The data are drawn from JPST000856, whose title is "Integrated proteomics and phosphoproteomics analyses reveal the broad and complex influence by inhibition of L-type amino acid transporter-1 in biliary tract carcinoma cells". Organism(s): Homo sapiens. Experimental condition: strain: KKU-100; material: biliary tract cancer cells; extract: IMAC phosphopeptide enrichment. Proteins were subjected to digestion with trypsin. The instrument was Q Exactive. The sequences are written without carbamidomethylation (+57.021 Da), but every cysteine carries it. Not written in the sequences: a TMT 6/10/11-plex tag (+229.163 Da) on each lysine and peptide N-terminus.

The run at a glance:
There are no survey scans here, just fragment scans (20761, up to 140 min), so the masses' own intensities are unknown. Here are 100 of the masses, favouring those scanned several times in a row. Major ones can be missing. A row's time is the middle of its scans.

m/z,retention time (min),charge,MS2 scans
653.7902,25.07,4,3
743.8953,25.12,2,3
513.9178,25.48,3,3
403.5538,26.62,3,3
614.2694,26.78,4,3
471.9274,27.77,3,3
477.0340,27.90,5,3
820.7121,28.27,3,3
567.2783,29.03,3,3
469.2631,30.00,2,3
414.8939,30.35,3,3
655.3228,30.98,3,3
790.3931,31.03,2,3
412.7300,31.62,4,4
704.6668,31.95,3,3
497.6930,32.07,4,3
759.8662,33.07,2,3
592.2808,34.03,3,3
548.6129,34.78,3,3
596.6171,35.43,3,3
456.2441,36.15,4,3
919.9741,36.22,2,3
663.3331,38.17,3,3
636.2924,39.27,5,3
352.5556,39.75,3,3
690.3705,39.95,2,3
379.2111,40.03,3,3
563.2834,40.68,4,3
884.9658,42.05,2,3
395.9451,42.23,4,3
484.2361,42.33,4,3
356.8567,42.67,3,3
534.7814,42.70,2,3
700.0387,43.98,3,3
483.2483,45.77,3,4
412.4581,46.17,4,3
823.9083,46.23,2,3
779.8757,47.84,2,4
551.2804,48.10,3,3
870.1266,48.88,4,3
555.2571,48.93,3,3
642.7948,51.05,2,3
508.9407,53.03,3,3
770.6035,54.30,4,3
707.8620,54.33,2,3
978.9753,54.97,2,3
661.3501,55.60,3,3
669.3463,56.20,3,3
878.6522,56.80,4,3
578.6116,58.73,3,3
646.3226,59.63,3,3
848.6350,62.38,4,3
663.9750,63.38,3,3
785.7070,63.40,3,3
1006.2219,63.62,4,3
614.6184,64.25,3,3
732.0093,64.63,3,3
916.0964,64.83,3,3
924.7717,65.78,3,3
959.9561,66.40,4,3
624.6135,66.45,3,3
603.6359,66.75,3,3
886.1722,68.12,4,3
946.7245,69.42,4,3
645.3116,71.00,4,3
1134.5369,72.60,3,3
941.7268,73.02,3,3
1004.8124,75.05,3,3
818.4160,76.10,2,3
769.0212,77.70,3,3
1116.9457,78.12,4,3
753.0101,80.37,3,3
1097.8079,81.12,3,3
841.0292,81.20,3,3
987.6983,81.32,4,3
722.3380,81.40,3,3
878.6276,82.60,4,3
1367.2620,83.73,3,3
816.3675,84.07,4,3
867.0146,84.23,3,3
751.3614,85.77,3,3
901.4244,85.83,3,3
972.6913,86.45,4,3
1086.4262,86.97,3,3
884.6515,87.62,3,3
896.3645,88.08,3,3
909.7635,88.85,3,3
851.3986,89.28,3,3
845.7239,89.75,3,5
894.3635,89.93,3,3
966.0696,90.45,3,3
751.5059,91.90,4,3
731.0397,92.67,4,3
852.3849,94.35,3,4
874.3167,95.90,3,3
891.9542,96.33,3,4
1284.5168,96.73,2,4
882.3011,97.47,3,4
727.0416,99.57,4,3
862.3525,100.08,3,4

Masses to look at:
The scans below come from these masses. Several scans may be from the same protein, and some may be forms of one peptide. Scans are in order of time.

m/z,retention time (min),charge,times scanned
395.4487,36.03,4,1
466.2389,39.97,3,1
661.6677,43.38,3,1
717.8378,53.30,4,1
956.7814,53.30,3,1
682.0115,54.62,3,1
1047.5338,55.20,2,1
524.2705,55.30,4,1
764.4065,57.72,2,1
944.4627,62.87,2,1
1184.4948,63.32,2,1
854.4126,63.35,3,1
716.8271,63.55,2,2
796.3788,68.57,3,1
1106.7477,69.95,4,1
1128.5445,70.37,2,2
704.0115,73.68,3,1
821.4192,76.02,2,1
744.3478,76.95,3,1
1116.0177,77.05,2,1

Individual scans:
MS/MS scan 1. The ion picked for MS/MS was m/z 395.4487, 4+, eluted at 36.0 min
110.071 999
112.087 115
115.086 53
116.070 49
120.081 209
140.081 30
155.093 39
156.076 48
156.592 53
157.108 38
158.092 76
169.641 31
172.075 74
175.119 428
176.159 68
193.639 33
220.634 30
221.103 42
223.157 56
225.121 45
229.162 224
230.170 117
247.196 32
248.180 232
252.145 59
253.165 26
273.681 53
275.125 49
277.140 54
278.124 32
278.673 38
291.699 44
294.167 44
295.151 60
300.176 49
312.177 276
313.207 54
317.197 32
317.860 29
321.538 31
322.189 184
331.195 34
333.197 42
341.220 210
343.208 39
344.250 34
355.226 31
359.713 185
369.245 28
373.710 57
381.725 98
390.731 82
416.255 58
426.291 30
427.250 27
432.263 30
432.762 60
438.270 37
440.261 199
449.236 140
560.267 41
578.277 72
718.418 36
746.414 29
Peak assignments:
  110.07 immonium H
  175.12 y1
  312.18 y2
  120.08 immonium F
  322.19 b4-H3PO4 2+
  449.24 y3
  230.17 whole tag
  112.09 immonium R-NH3
  158.09 y1-NH3
  578.28 y4
  295.15 y2-NH3
  277.14 b2 2+
  156.59 y2 2+
  275.13 int(HH)
  225.12 y3 2+
  294.17 y2-H2O
  560.27 y4-H2O
  157.11 y1-H2O
  278.67 b3-H3PO4 2+
  193.64 b1 2+
Hits:
* RS[Phospho]TSFIEHHR (confidence 45%)
* RST[Phospho]SFIEHHR (confidence 35%)
* RSTS[Phospho]FIEHHR (confidence 15%)

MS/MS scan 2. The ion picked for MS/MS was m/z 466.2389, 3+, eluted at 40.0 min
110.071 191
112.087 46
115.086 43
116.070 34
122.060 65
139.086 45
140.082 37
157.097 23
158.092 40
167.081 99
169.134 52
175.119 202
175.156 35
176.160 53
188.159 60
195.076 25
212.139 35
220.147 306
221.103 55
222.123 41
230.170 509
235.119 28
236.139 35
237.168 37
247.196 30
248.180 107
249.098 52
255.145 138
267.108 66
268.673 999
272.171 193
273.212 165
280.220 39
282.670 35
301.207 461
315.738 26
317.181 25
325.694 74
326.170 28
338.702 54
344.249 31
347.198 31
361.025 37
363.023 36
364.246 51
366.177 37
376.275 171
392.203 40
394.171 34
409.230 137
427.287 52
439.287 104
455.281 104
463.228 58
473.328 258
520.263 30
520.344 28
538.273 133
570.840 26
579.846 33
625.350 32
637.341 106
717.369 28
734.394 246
Peak assignments: no assignments
Hits: none found

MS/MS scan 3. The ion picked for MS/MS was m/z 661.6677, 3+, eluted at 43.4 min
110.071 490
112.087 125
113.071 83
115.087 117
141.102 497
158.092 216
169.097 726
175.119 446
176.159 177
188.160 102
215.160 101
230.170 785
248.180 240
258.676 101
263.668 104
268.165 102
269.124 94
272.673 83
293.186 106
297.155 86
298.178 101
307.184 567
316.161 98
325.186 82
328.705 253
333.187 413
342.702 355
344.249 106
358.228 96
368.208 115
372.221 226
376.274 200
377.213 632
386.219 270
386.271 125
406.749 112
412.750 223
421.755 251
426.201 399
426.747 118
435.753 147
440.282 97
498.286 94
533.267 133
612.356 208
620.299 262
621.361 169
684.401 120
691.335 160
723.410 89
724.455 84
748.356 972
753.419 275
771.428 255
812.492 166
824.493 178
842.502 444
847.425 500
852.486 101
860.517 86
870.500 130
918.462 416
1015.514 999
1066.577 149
Peak assignments:
  1015.51 y11
  748.36 y8
  230.17 whole tag
  169.10 int(PA)
  307.18 b4-H3PO4 2+
  847.43 y9
  141.10 int(PA-CO)
  175.12 y1
  918.46 y10
  333.19 y3
  426.20 b6-H2O 2+
  342.70 b5-H3PO4 2+
  386.22 b6-H3PO4 2+
  620.30 y6
  771.43 b6-H3PO4
  158.09 y1-NH3
  691.34 y7
  435.75 b7-H3PO4 2+
  533.27 y5
  870.50 b7-H3PO4
  112.09 immonium R-NH3
  386.27 b1
  684.40 b5-H3PO4
  263.67 b3-H2O 2+
  268.17 int(VPA)
  316.16 y3-NH3
  440.28 b2-NH3
  272.67 b3 2+
  325.19 int(PAVG)
Hits:
* RASS[Phospho]ASVPAVGASAEGTR (confidence 70%)
* RAS[Phospho]SASVPAVGASAEGTR (confidence 30%)

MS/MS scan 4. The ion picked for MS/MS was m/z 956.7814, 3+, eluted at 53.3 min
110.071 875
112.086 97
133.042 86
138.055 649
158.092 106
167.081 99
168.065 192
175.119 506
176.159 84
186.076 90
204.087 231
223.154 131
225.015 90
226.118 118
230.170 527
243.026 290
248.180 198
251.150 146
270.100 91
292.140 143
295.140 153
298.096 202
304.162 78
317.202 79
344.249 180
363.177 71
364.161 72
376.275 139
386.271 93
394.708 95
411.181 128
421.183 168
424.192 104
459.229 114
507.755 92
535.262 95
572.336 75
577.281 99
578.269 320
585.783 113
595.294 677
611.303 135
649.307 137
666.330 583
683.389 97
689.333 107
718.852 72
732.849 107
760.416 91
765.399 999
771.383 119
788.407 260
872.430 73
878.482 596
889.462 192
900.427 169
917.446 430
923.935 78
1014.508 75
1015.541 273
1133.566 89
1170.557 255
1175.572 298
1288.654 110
Peak assignments:
  765.40 y7
  110.07 immonium H
  595.29 y5
  878.48 y8
  666.33 y6
  230.17 whole tag
  175.12 y1
  917.45 b6
  578.27 y5-NH3
  1175.57 y10
  1015.54 y9
  788.41 b5
  1170.56 b9-H3PO4
  298.10 int(CH)
  889.46 a6
  900.43 b6-NH3
  421.18 int(PGHE)
  251.15 int(HL)
  292.14 int(PGH)
  649.31 y6-NH3
  223.15 int(HL-CO)
  411.18 int(LCH)
  771.38 b5-NH3
  226.12 int(PQ)
  459.23 b6 2+
  585.78 b9-H3PO4 2+
  1288.65 y11
  158.09 y1-NH3
  424.19 y3-NH3
  577.28 y5-H2O
  112.09 immonium R-NH3
  394.71 b5 2+
  386.27 b1
  507.76 b7 2+
  270.10 int(CH-CO)
  760.42 a5
  133.04 immonium C(cam)
  304.16 y2
  1014.51 b7
  572.34 b3
  363.18 int(APGH)
Hits:
* RGESEEPSS[Phospho]PQSLCHLVAPGHER (confidence 50%)
* RGESEEPS[Phospho]SPQSLCHLVAPGHER (confidence 45%)

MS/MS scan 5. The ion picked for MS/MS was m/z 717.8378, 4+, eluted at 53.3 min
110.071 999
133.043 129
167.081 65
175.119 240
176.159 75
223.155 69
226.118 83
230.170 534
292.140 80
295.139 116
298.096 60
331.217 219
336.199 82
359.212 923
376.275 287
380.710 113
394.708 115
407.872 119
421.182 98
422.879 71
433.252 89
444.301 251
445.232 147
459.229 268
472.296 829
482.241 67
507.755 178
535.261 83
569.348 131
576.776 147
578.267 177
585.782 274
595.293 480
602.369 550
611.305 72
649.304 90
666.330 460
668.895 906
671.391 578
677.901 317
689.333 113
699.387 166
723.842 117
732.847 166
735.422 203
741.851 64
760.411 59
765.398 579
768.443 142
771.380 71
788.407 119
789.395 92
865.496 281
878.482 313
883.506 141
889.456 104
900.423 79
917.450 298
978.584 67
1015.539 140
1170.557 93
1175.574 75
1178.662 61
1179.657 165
Peak assignments:
  110.07 immonium H
  765.40 y7
  230.17 whole tag
  595.29 y5
  666.33 y6
  878.48 y8
  917.45 b6
  585.78 b9-H3PO4 2+
  459.23 b6 2+
  175.12 y1
  507.76 b7 2+
  578.27 y5-NH3
  1015.54 y9
  133.04 immonium C(cam)
  788.41 b5
  394.71 b5 2+
  889.46 a6
  421.18 int(PGHE)
  1170.56 b9-H3PO4
  649.30 y6-NH3
  226.12 int(APG)
  292.14 int(PGH)
  900.42 b6-NH3
  1175.57 y10
  771.38 b5-NH3
  741.85 b12-H3PO4 2+
  760.41 a5
Hits:
* RGESEEPSS[Phospho]PQSLCHLVAPGHER (confidence 75%)
* RGESEEPS[Phospho]SPQSLCHLVAPGHER (confidence 20%)

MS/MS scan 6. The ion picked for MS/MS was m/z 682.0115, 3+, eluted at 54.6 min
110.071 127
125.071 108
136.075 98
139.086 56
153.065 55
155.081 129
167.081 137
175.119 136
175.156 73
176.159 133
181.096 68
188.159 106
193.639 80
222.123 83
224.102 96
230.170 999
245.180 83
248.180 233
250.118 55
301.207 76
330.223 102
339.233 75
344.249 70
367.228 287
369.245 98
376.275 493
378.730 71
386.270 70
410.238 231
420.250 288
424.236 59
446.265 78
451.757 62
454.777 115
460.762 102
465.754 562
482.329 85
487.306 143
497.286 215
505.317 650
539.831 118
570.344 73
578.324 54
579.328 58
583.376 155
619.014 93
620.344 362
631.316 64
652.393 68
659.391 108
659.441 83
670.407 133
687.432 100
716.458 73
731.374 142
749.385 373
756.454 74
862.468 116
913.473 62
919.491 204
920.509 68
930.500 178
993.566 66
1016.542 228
Peak assignments:
  230.17 whole tag
  505.32 y2
  465.75 b6-H3PO4 2+
  376.28 y1
  749.39 y4
  620.34 y3
  1016.54 y7
  919.49 y6
  930.50 b6-H3PO4
  583.38 b3-NH3
  487.31 y2-H2O
  731.37 y4-H2O
  670.41 b4-NH3
  155.08 int(PG)
  862.47 y5
  687.43 b4
  482.33 b2-NH3
  659.44 a4
  193.64 b1 2+
  386.27 b1
  424.24 b5 2+
Hits:
* RLTSCT[Phospho]PGLEDEK (confidence 99%)

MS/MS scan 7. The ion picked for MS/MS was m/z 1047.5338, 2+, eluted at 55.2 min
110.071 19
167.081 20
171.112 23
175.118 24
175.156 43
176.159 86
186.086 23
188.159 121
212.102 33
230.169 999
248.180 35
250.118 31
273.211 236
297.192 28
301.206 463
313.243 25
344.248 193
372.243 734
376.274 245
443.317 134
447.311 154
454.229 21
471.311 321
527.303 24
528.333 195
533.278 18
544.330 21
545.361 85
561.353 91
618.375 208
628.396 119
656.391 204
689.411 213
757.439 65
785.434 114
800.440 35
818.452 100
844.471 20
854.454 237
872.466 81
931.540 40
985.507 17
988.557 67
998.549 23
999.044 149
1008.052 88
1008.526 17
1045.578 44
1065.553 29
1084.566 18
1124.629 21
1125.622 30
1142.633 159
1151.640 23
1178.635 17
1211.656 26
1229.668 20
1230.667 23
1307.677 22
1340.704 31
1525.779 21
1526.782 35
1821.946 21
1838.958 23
Peak assignments:
  230.17 whole tag
  372.24 b2
  301.21 b1
  471.31 b3
  376.27 y1
  854.45 b7-H3PO4
  273.21 a1
  689.41 y5
  618.38 y4
  656.39 b5
  528.33 b4
  344.25 a2
  1142.63 y10
  447.31 y2
  443.32 a3
  628.40 a5
  785.43 b6
  818.45 y6
  561.35 y3
  988.56 y8
  757.44 a6
  1045.58 y9
  931.54 y7
  800.44 y6-H2O
  1526.78 y14-H3PO4 M+1
  212.10 int(PGG)
  1340.70 y12-H3PO4
  1065.55 b10-H3PO4
  1211.66 y11-H3PO4
  186.09 int(GQ)
  171.11 int(AV)
  998.55 precursor-H3PO4 2+
  1307.68 b12-H3PO4
  544.33 y3-NH3
  454.23 int(PGGLE)
  1124.63 y10-H2O
  1525.78 y14-H3PO4
  1178.64 b11-H3PO4
  1008.53 b9-H3PO4
Hits:
* AAVGQES[Phospho]PGGLEAGNAK (confidence 99%)

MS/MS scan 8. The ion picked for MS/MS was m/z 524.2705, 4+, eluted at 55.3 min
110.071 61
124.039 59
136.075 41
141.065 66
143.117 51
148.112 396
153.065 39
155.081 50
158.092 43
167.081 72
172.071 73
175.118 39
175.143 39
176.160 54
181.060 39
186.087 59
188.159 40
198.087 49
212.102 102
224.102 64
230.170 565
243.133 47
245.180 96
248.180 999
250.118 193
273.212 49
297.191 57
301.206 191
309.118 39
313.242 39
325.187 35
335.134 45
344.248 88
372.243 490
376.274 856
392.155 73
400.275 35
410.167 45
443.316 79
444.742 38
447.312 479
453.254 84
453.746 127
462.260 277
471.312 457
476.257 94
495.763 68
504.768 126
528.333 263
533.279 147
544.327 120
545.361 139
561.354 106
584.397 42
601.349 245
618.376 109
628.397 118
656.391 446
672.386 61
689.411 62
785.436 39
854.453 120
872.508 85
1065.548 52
Same neutral mass as scan 7, in a different charge state and at about the same time. Recurring here: that scan's b4, b5, b6, y1, y2, y3, y4 and y5.
Peak assignments:
  376.27 y1
  230.17 whole tag
  372.24 b2
  447.31 y2
  471.31 b3
  656.39 b5
  528.33 b4
  601.35 y4-NH3
  301.21 b1
  854.45 b7-H3PO4
  544.33 y3-NH3
  628.40 a5
  618.38 y4
  561.35 y3
  212.10 int(PGG)
  344.25 a2
  443.32 a3
  172.07 int(GN)
  689.41 y5
  672.39 y5-NH3
  186.09 int(GQ)
  1065.55 b10-H3PO4
  155.08 int(PG)
  273.21 a1
  243.13 int(LE)
  158.09 int(GQ-CO)
  785.44 b6
  325.19 int(PGGL)
Hits:
* AAVGQES[Phospho]PGGLEAGNAK (confidence 99%)

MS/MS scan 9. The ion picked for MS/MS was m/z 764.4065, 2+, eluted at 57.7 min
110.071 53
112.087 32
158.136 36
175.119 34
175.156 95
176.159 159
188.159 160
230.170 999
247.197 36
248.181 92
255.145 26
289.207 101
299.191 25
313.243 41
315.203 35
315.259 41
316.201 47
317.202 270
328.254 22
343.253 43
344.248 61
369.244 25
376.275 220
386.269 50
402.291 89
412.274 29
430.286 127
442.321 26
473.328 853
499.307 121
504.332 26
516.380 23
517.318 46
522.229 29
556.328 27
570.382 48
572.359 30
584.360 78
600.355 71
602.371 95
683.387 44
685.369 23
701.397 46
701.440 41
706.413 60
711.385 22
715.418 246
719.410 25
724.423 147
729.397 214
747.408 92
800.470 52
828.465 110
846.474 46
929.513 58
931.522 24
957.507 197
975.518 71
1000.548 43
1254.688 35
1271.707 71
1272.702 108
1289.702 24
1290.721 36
Peak assignments:
  230.17 whole tag
  473.33 y2
  317.20 b1
  715.42 precursor-H3PO4 2+
  376.28 y1
  729.40 b5-H3PO4
  957.51 b7-H3PO4
  430.29 b2
  499.31 b3-H2O
  828.47 b6-H3PO4
  289.21 a1
  602.37 y3
  402.29 a2
  584.36 y3-H2O
  600.36 b4-H3PO4
  517.32 b3
  1000.55 y7-H3PO4
  701.44 y4
  412.27 b2-H2O
Hits:
* SLST[Phospho]EVEPK (confidence 50%)
* SLS[Phospho]TEVEPK (confidence 45%)

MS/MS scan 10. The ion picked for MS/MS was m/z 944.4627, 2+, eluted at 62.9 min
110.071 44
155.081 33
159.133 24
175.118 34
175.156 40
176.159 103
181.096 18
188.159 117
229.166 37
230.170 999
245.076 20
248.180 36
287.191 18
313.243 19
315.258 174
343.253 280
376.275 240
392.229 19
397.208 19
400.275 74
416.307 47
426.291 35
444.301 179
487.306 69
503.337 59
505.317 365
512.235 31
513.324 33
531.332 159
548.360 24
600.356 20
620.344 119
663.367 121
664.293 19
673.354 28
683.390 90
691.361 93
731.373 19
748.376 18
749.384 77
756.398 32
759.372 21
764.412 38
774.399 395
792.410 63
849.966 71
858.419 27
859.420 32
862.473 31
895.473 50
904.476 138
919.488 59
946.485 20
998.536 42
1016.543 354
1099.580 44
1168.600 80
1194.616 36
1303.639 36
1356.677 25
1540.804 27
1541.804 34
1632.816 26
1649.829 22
Against scan 6, the neutral mass is about 156.10 Da lighter. Shared peaks include scan 6's y1, y2, y3, y4, y5, y6 and y7. Shifted by that mass: that scan's b4 to 531.33 (b3 here).
Peak assignments:
  230.17 whole tag
  774.40 b5-H3PO4
  505.32 y2
  1016.54 y7
  343.25 b1
  376.28 y1
  444.30 b2
  315.26 a1
  531.33 b3
  663.37 a4
  620.34 y3
  691.36 b4
  749.38 y4
  487.31 y2-H2O
  503.34 a3
  919.49 y6
  895.47 precursor-H3PO4 2+
  416.31 a2
  1099.58 y8-H3PO4
  998.54 y7-H2O
  426.29 b2-H2O
  513.32 b3-H2O
  155.08 int(PG)
  862.47 y5
  512.24 int(PGLED)
  673.35 b4-H2O
  245.08 int(ED)
  731.37 y4-H2O
  397.21 int(PGLE)
Hits:
* LTSCT[Phospho]PGLEDEK (confidence 99%)

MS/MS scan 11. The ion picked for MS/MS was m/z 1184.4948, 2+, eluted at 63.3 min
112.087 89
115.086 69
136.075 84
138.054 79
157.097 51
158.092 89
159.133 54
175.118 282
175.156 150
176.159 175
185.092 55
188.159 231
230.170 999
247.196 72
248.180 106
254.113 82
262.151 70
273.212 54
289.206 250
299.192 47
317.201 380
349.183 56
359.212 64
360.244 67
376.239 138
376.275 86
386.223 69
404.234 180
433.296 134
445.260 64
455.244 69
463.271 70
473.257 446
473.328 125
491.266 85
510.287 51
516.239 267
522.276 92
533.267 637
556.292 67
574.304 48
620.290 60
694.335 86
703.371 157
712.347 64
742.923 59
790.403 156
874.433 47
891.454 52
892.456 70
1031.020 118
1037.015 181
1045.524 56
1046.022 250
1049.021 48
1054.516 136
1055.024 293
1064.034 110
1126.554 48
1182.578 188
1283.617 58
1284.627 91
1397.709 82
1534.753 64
Peak assignments:
  230.17 whole tag
  533.27 y5
  473.26 b3-H2O
  317.20 b1
  175.12 y1
  516.24 y5-NH3
  289.21 a1
  1182.58 y12
  404.23 b2
  703.37 y7
  790.40 y8
  376.24 a2
  1054.52 y10
  1284.63 y13 M+1
  158.09 y1-NH3
  112.09 immonium R-NH3
  491.27 b3
  136.08 immonium Y
  463.27 a3
  262.15 y2
  386.22 b2-H2O
  620.29 b4-H2O
  1283.62 y13
  349.18 y3
  185.09 int(PS)
  891.45 y9
  157.10 int(PS-CO)
  574.30 b4-CH4SO
  874.43 y9-NH3
Hits:
* SSSM[Oxidation]S[Phospho]S[Phospho]LTGAYTSGIPSSSR (confidence 50%)
* SSS[Phospho]M[Oxidation]S[Phospho]SLTGAYTSGIPSSSR (confidence 15%)
* SSS[Phospho]M[Oxidation]SS[Phospho]LTGAYTSGIPSSSR (confidence 15%)
* other (confidence 20%)

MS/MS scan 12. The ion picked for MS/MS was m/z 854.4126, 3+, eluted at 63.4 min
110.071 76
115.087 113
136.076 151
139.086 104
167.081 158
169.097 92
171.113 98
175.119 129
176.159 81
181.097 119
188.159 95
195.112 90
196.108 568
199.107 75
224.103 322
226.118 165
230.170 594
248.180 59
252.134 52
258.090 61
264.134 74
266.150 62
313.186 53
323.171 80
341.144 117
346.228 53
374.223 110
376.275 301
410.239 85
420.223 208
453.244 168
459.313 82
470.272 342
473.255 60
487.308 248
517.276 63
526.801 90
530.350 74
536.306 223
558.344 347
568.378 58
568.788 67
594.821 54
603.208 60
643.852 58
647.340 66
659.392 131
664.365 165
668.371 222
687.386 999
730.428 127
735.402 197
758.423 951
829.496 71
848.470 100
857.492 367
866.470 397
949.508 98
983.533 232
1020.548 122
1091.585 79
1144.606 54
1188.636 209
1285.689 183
Peak assignments:
  687.39 b5
  758.42 b6
  230.17 whole tag
  866.47 y8
  857.49 b7
  558.34 b4
  470.27 y4
  487.31 b3
  983.53 b9-H3PO4
  668.37 y6
  1188.64 y12-H3PO4
  1285.69 y13-H3PO4
  453.24 y4-NH3
  659.39 a5
  175.12 y1
  730.43 a6
  1020.55 y10-H3PO4
  181.10 int(PT-H2O)
  374.22 b2
  848.47 y8-H2O
  171.11 int(AV)
  949.51 y9-H3PO4
  169.10 int(PA)
  195.11 int(PP)
  459.31 a3
  1091.59 y11-H3PO4
  199.11 int(PT)
  530.35 a4
  829.50 a7
  266.15 int(PPA)
  594.82 y12-H3PO4 2+
  346.23 a2
Hits:
* GSLAEAVGS[Phospho]PPPAAT[Phospho]PTPTPPTR (confidence 98%)

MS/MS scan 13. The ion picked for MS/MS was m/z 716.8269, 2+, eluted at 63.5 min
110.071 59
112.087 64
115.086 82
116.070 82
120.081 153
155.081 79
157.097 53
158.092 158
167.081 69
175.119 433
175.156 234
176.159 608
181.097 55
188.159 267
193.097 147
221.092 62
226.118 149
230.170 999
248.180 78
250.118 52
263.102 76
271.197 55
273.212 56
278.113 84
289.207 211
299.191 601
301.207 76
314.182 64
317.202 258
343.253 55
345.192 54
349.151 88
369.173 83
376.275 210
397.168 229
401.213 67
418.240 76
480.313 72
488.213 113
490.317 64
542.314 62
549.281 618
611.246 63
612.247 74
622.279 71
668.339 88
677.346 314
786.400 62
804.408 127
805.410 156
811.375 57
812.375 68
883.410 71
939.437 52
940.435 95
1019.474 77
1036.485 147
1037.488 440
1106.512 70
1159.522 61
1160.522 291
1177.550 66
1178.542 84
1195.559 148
Peak assignments:
  230.17 whole tag
  549.28 y5
  175.12 y1
  397.17 b1
  158.09 y1-NH3
  120.08 immonium F
  226.12 int(PGA)
  1036.49 y10
  488.21 int(PGAFD)
  369.17 a1
  418.24 y4
  622.28 b4
  401.21 y4-NH3
  314.18 y3-NH3
  112.09 immonium R-NH3
  786.40 b6-H3PO4
  811.38 y7
  939.44 y9
Hits:
* S[Phospho]PGAFDMSGVR (confidence 99%)

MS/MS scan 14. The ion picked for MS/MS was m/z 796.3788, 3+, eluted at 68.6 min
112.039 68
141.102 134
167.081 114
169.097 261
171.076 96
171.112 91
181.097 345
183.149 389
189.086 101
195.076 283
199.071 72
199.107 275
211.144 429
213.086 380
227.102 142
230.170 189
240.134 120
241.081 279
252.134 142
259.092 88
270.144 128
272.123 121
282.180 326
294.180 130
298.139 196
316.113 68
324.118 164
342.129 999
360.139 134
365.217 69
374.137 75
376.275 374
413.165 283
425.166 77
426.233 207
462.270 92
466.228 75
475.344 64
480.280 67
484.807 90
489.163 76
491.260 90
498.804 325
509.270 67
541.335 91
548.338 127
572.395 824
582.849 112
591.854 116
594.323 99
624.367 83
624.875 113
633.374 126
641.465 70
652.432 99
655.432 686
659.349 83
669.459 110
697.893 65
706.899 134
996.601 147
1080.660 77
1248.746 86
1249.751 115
Peak assignments:
  498.80 b7 2+
  230.17 whole tag
  996.60 b7
  548.34 b8 2+
  633.37 b10-H3PO4 2+
  582.85 b9-H3PO4 2+
  669.46 b4
  189.09 y2-H2O
  652.43 b4-NH3
  641.47 a4
  697.89 b11-H3PO4 2+
Hits:
* RLAVPTEVS[Phospho]TEVPEM[Oxidation]DTST (confidence 30%)
* RLAVPTEVST[Phospho]EVPEM[Oxidation]DTST (confidence 20%)
* RLAVPTEVSTEVPEM[Oxidation]DT[Phospho]ST (confidence 20%)
* RLAVPTEVSTEVPEM[Oxidation]DTS[Phospho]T (confidence 15%)

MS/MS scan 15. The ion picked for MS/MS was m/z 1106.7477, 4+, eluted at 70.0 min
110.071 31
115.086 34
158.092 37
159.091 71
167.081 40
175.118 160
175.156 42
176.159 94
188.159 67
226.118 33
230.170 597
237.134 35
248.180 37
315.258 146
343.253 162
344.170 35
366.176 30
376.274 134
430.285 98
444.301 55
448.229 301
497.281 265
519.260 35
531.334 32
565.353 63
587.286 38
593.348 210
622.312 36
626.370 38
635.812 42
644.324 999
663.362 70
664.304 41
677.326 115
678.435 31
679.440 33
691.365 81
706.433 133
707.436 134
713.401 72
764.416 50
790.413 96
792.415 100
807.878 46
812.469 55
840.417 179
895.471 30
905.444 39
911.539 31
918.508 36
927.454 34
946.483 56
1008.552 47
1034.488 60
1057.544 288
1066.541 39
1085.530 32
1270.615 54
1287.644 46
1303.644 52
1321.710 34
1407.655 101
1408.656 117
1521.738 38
Peak assignments:
  644.32 y10 2+
  230.17 whole tag
  448.23 y3
  343.25 b1
  175.12 y1
  315.26 a1
  792.42 b5
  691.37 b4
  159.09 immonium W
  1034.49 y8
  946.48 b7
  444.30 b2
  1270.62 y10-NH3
  1303.64 b10
  764.42 a5
  1287.64 y10
  635.81 y10-NH3 2+
  664.30 y5
  905.44 y7
  587.29 y9-NH3 2+
  158.09 y1-NH3
  344.17 y2-NH3
  531.33 b3
  895.47 b12 2+
Hits:
* LTSCTPGLEDEKEAS[Phospho]ENETDM[Oxidation]EDPREIQTDSWR via the M+1 peak (confidence 45%)
* LTSCTPGLEDEKEASENET[Phospho]DM[Oxidation]EDPREIQTDSWR via the M+1 peak (confidence 35%)
* LTSCTPGLEDEKEAS[Phospho]EN[Deamidated]ETDM[Oxidation]EDPREIQTDSWR (confidence 5%)

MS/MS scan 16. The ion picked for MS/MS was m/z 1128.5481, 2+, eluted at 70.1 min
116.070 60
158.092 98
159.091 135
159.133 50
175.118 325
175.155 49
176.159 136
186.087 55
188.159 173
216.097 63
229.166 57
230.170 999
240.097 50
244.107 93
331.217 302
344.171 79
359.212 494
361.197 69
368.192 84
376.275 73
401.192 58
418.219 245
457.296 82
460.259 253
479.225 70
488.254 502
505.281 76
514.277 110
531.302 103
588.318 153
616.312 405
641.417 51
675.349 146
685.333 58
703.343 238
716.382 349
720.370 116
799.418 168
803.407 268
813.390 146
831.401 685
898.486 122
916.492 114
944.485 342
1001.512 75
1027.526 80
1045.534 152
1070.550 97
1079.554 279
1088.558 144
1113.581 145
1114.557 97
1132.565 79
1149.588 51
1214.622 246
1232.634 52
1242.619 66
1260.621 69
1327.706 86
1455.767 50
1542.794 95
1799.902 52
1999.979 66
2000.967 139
Peak assignments:
  230.17 whole tag
  831.40 b5
  488.25 b2
  359.21 b1
  616.31 b3
  716.38 y6
  944.49 b6
  175.12 y1
  331.22 a1
  1079.55 precursor-H3PO4 2+
  803.41 a5
  460.26 a2
  1214.62 y11-H3PO4
  418.22 y3
  703.34 b4
  799.42 y7-H3PO4
  588.32 a3
  1045.53 b7
  675.35 a4
  813.39 b5-H2O
  1113.58 y10-H3PO4
  159.09 immonium W
  898.49 y8-H3PO4
  916.49 a6
  514.28 y4-NH3
  531.30 y4
  158.09 y1-NH3
  1114.56 b8-H2O
  1542.79 y14-H3PO4
  244.11 int(GW)
  1327.71 y12-H3PO4
  1027.53 b7-H2O
  1132.57 b8
  344.17 y2-NH3
  1260.62 b9
  361.20 y2
  1242.62 b9-H2O
  216.10 int(QS)
  401.19 y3-NH3
  685.33 b4-H2O
  186.09 int(GQ)
  1799.90 y16-H3PO4
  1232.63 a9
  1455.77 y13-H3PO4
Hits:
* EEQSQITSQVT[Phospho]GQIGWR (confidence 99%)

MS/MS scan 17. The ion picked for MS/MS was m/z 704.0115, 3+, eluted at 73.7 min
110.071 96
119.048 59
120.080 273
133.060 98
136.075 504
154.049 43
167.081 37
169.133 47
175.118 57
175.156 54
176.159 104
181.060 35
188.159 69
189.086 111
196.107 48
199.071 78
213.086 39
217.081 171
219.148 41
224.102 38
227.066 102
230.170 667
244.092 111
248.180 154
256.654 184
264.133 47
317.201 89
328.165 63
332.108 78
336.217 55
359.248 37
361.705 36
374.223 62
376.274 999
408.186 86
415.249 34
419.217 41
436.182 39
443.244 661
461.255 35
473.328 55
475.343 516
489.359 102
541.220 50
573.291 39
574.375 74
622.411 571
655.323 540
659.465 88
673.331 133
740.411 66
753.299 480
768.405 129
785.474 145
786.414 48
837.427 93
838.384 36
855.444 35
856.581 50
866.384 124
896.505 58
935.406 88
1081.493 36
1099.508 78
Peak assignments:
  376.27 y1
  230.17 whole tag
  443.24 b3-H3PO4
  622.41 y3
  655.32 b5-H3PO4
  475.34 y2
  136.08 immonium Y
  753.30 b5
  120.08 immonium F
  217.08 int(SE)
  785.47 y4
  768.41 b6-H3PO4
  866.38 b6
  189.09 int(SE-CO)
  244.09 int(DQ)
  317.20 b1
  935.41 b7-H2O
  199.07 int(SE-H2O)
  1099.51 b9-H3PO4
  332.11 int(SED)
  374.22 b2
  896.51 y5-NH3
  541.22 b3
  213.09 int(PD)
  359.25 y1-NH3
  838.38 a6
  855.44 b7-H3PO4
Hits:
* SGS[Phospho]PDLSEDQYFVK (confidence 99%)

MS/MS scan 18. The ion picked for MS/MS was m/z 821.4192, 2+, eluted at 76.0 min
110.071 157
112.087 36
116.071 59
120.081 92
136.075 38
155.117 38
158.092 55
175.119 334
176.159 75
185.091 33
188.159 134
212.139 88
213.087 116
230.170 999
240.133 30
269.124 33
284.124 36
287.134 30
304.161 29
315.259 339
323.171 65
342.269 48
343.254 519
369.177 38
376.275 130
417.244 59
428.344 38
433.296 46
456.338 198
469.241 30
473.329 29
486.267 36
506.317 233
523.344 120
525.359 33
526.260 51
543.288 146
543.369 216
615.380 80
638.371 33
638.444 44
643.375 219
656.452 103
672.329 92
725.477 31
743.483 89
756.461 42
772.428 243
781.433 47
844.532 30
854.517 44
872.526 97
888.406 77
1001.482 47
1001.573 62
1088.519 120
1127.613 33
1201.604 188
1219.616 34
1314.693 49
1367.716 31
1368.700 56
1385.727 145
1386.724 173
Peak assignments:
  230.17 whole tag
  343.25 b1
  315.26 a1
  175.12 y1
  772.43 precursor-H3PO4 2+
  543.37 b3
  456.34 b2
  1201.60 y11-H3PO4
  543.29 y5-H3PO4
  1088.52 y10-H3PO4
  656.45 b4
  872.53 b6
  672.33 y6-H3PO4
  743.48 b5
  888.41 y8-H3PO4
  1001.57 b7
  417.24 y3
  158.09 y1-NH3
  1001.48 y9-H3PO4
  854.52 b6-H2O
  638.44 b4-H2O
  428.34 a2
  112.09 immonium R-NH3
  486.27 y4-H3PO4
  525.36 b3-H2O
  1127.61 b9-H3PO4
  725.48 b5-H2O
  287.13 y2-NH3
  844.53 a6
  304.16 y2
Hits:
* ILSLSEEGS[Phospho]LER (confidence 99%)

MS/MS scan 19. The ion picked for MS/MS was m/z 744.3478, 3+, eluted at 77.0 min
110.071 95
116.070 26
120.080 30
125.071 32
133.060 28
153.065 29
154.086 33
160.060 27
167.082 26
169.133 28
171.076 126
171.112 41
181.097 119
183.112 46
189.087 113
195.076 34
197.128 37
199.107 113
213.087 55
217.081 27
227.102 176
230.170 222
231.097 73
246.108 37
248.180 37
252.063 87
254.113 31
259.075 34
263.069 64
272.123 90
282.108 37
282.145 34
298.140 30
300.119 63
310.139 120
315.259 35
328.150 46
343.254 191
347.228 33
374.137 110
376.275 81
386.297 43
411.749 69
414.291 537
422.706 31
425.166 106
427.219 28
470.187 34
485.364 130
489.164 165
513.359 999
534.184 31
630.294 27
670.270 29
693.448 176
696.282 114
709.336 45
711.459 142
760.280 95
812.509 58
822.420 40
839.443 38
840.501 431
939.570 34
Peak assignments:
  513.36 b3
  414.29 b2
  840.50 b6
  230.17 whole tag
  343.25 b1
  693.45 b5-H2O
  227.10 int(PE)
  489.16 int(PEM[Oxidation]D)
  711.46 b5
  485.36 a3
  310.14 int(PTE-H2O)
  181.10 int(PT-H2O)
  199.11 int(PT)
  189.09 y2-H3PO4
  374.14 int(PEM[Oxidation])
  231.10 int(TE)
  263.07 int(M[Oxidation]D)
  812.51 a6
  213.09 int(TE-H2O)
  328.15 int(PTE)
  386.30 a2
  171.11 int(AV)
  197.13 int(VP)
  315.26 a1
  939.57 b7
  427.22 int(VPTE)
  169.13 int(VP-CO)
  217.08 int(DT)
Hits:
* LAVPTEVSTEVPEM[Oxidation]DTS[Phospho]T (confidence 30%)
* LAVPTEVSTEVPEM[Oxidation]DT[Phospho]ST (confidence 25%)
* LAVPTEVS[Phospho]TEVPEM[Oxidation]DTST (confidence 15%)
* LAVPTEVSTEVPEM[Oxidation]DTST[Phospho] (confidence 10%)
* other (confidence 20%)

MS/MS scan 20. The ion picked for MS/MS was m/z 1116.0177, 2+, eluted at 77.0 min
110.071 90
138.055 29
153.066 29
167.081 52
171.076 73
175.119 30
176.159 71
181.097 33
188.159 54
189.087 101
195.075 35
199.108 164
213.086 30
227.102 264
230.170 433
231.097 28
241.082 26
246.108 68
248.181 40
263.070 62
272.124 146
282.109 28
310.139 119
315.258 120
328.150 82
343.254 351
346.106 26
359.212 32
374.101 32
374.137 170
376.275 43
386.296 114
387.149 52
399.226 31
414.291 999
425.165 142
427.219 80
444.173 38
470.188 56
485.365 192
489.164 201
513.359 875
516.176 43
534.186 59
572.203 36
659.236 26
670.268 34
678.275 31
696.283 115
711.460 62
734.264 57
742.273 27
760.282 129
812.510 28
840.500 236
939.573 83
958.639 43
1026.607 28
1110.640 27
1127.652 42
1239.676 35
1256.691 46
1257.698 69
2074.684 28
Peak assignments:
  414.29 b2
  513.36 b3
  230.17 whole tag
  343.25 b1
  227.10 int(PE)
  840.50 b6
  489.16 int(PEM[Oxidation]D)
  485.37 a3
  374.14 int(PEM[Oxidation])
  199.11 int(PT)
  315.26 a1
  310.14 int(PTE-H2O)
  386.30 a2
  189.09 y2-H3PO4
  939.57 b7
  328.15 int(PTE)
  427.22 int(VPTE)
  1257.70 b10 M+1
  263.07 int(M[Oxidation]D)
  711.46 b5
  1256.69 b10
  1127.65 b9
  181.10 int(PT-H2O)
  213.09 int(TE-H2O)
  1026.61 b8
  812.51 a6
  231.10 int(TE)
Hits:
* LAVPTEVSTEVPEM[Oxidation]DTS[Phospho]T (confidence 50%)
* LAVPTEVSTEVPEM[Oxidation]DT[Phospho]ST (confidence 40%)
* LAVPTEVSTEVPEM[Oxidation]DTST[Phospho] (confidence 5%)

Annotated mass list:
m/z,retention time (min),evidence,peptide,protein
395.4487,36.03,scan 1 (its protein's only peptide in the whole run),RS[Phospho]TSFIEHHR (site uncertain),ZFP90 (rests on one peptide)
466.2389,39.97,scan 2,unknown,-
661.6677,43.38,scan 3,RASS[Phospho]ASVPAVGASAEGTR (site uncertain),PANK2
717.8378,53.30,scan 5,RGESEEPSS[Phospho]PQSLCHLVAPGHER (site uncertain),SYNE2
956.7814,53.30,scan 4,RGESEEPSS[Phospho]PQSLCHLVAPGHER (site uncertain),SYNE2
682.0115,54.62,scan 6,RLTSCT[Phospho]PGLEDEK,SYNE2
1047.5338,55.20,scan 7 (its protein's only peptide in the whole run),AAVGQES[Phospho]PGGLEAGNAK,PDS5A (rests on one peptide)
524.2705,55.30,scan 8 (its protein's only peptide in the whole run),AAVGQES[Phospho]PGGLEAGNAK,PDS5A (rests on one peptide)
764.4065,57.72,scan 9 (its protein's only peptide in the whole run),SLST[Phospho]EVEPK (site uncertain),TEX2 (rests on one peptide)
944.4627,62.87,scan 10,LTSCT[Phospho]PGLEDEK,SYNE2
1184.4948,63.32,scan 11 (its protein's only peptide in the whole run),SSSM[Oxidation]S[Phospho]S[Phospho]LTGAYTSGIPSSSR (uncertain),"POM121C, if the peptide is right (rests on one peptide)"
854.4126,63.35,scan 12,GSLAEAVGS[Phospho]PPPAAT[Phospho]PTPTPPTR,EPN1
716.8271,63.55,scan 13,S[Phospho]PGAFDMSGVR,EPN1
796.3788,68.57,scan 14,RLAVPTEVS[Phospho]TEVPEM[Oxidation]DTST (site uncertain),ZNF593
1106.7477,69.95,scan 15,LTSCTPGLEDEKEAS[Phospho]ENETDM[Oxidation]EDPREIQTDSWR via the M+1 peak (modification uncertain),SYNE2
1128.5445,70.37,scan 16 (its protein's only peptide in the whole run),EEQSQITSQVT[Phospho]GQIGWR,AP2M1 (rests on one peptide)
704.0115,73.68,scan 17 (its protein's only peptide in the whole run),SGS[Phospho]PDLSEDQYFVK,GAREM1 (rests on one peptide)
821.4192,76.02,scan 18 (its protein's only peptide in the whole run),ILSLSEEGS[Phospho]LER,RAPGEF2 (rests on one peptide)
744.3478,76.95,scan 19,LAVPTEVSTEVPEM[Oxidation]DTS[Phospho]T (only a guess),"ZNF593, if the peptide is right"
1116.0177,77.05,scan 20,LAVPTEVSTEVPEM[Oxidation]DTS[Phospho]T (site uncertain),ZNF593

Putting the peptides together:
- Scans 4, 5, 6, 10 and 15: 4 peptides of Nesprin-2 (SYNE2, Q8WXH0). These scans cover residues 6346-6379 and 6381-6403 of its 6885 residues.
- Scans 12 and 13: 2 peptides of Epsin-1 (EPN1, Q9Y6I3). These scans cover residues 435-468 of its 576 residues.
- Scans 14 and 20: 2 peptides of Zinc finger protein 593 (ZNF593, O00488). These scans cover residues 116-134 of its 134 residues. Scan 19 may belong here too.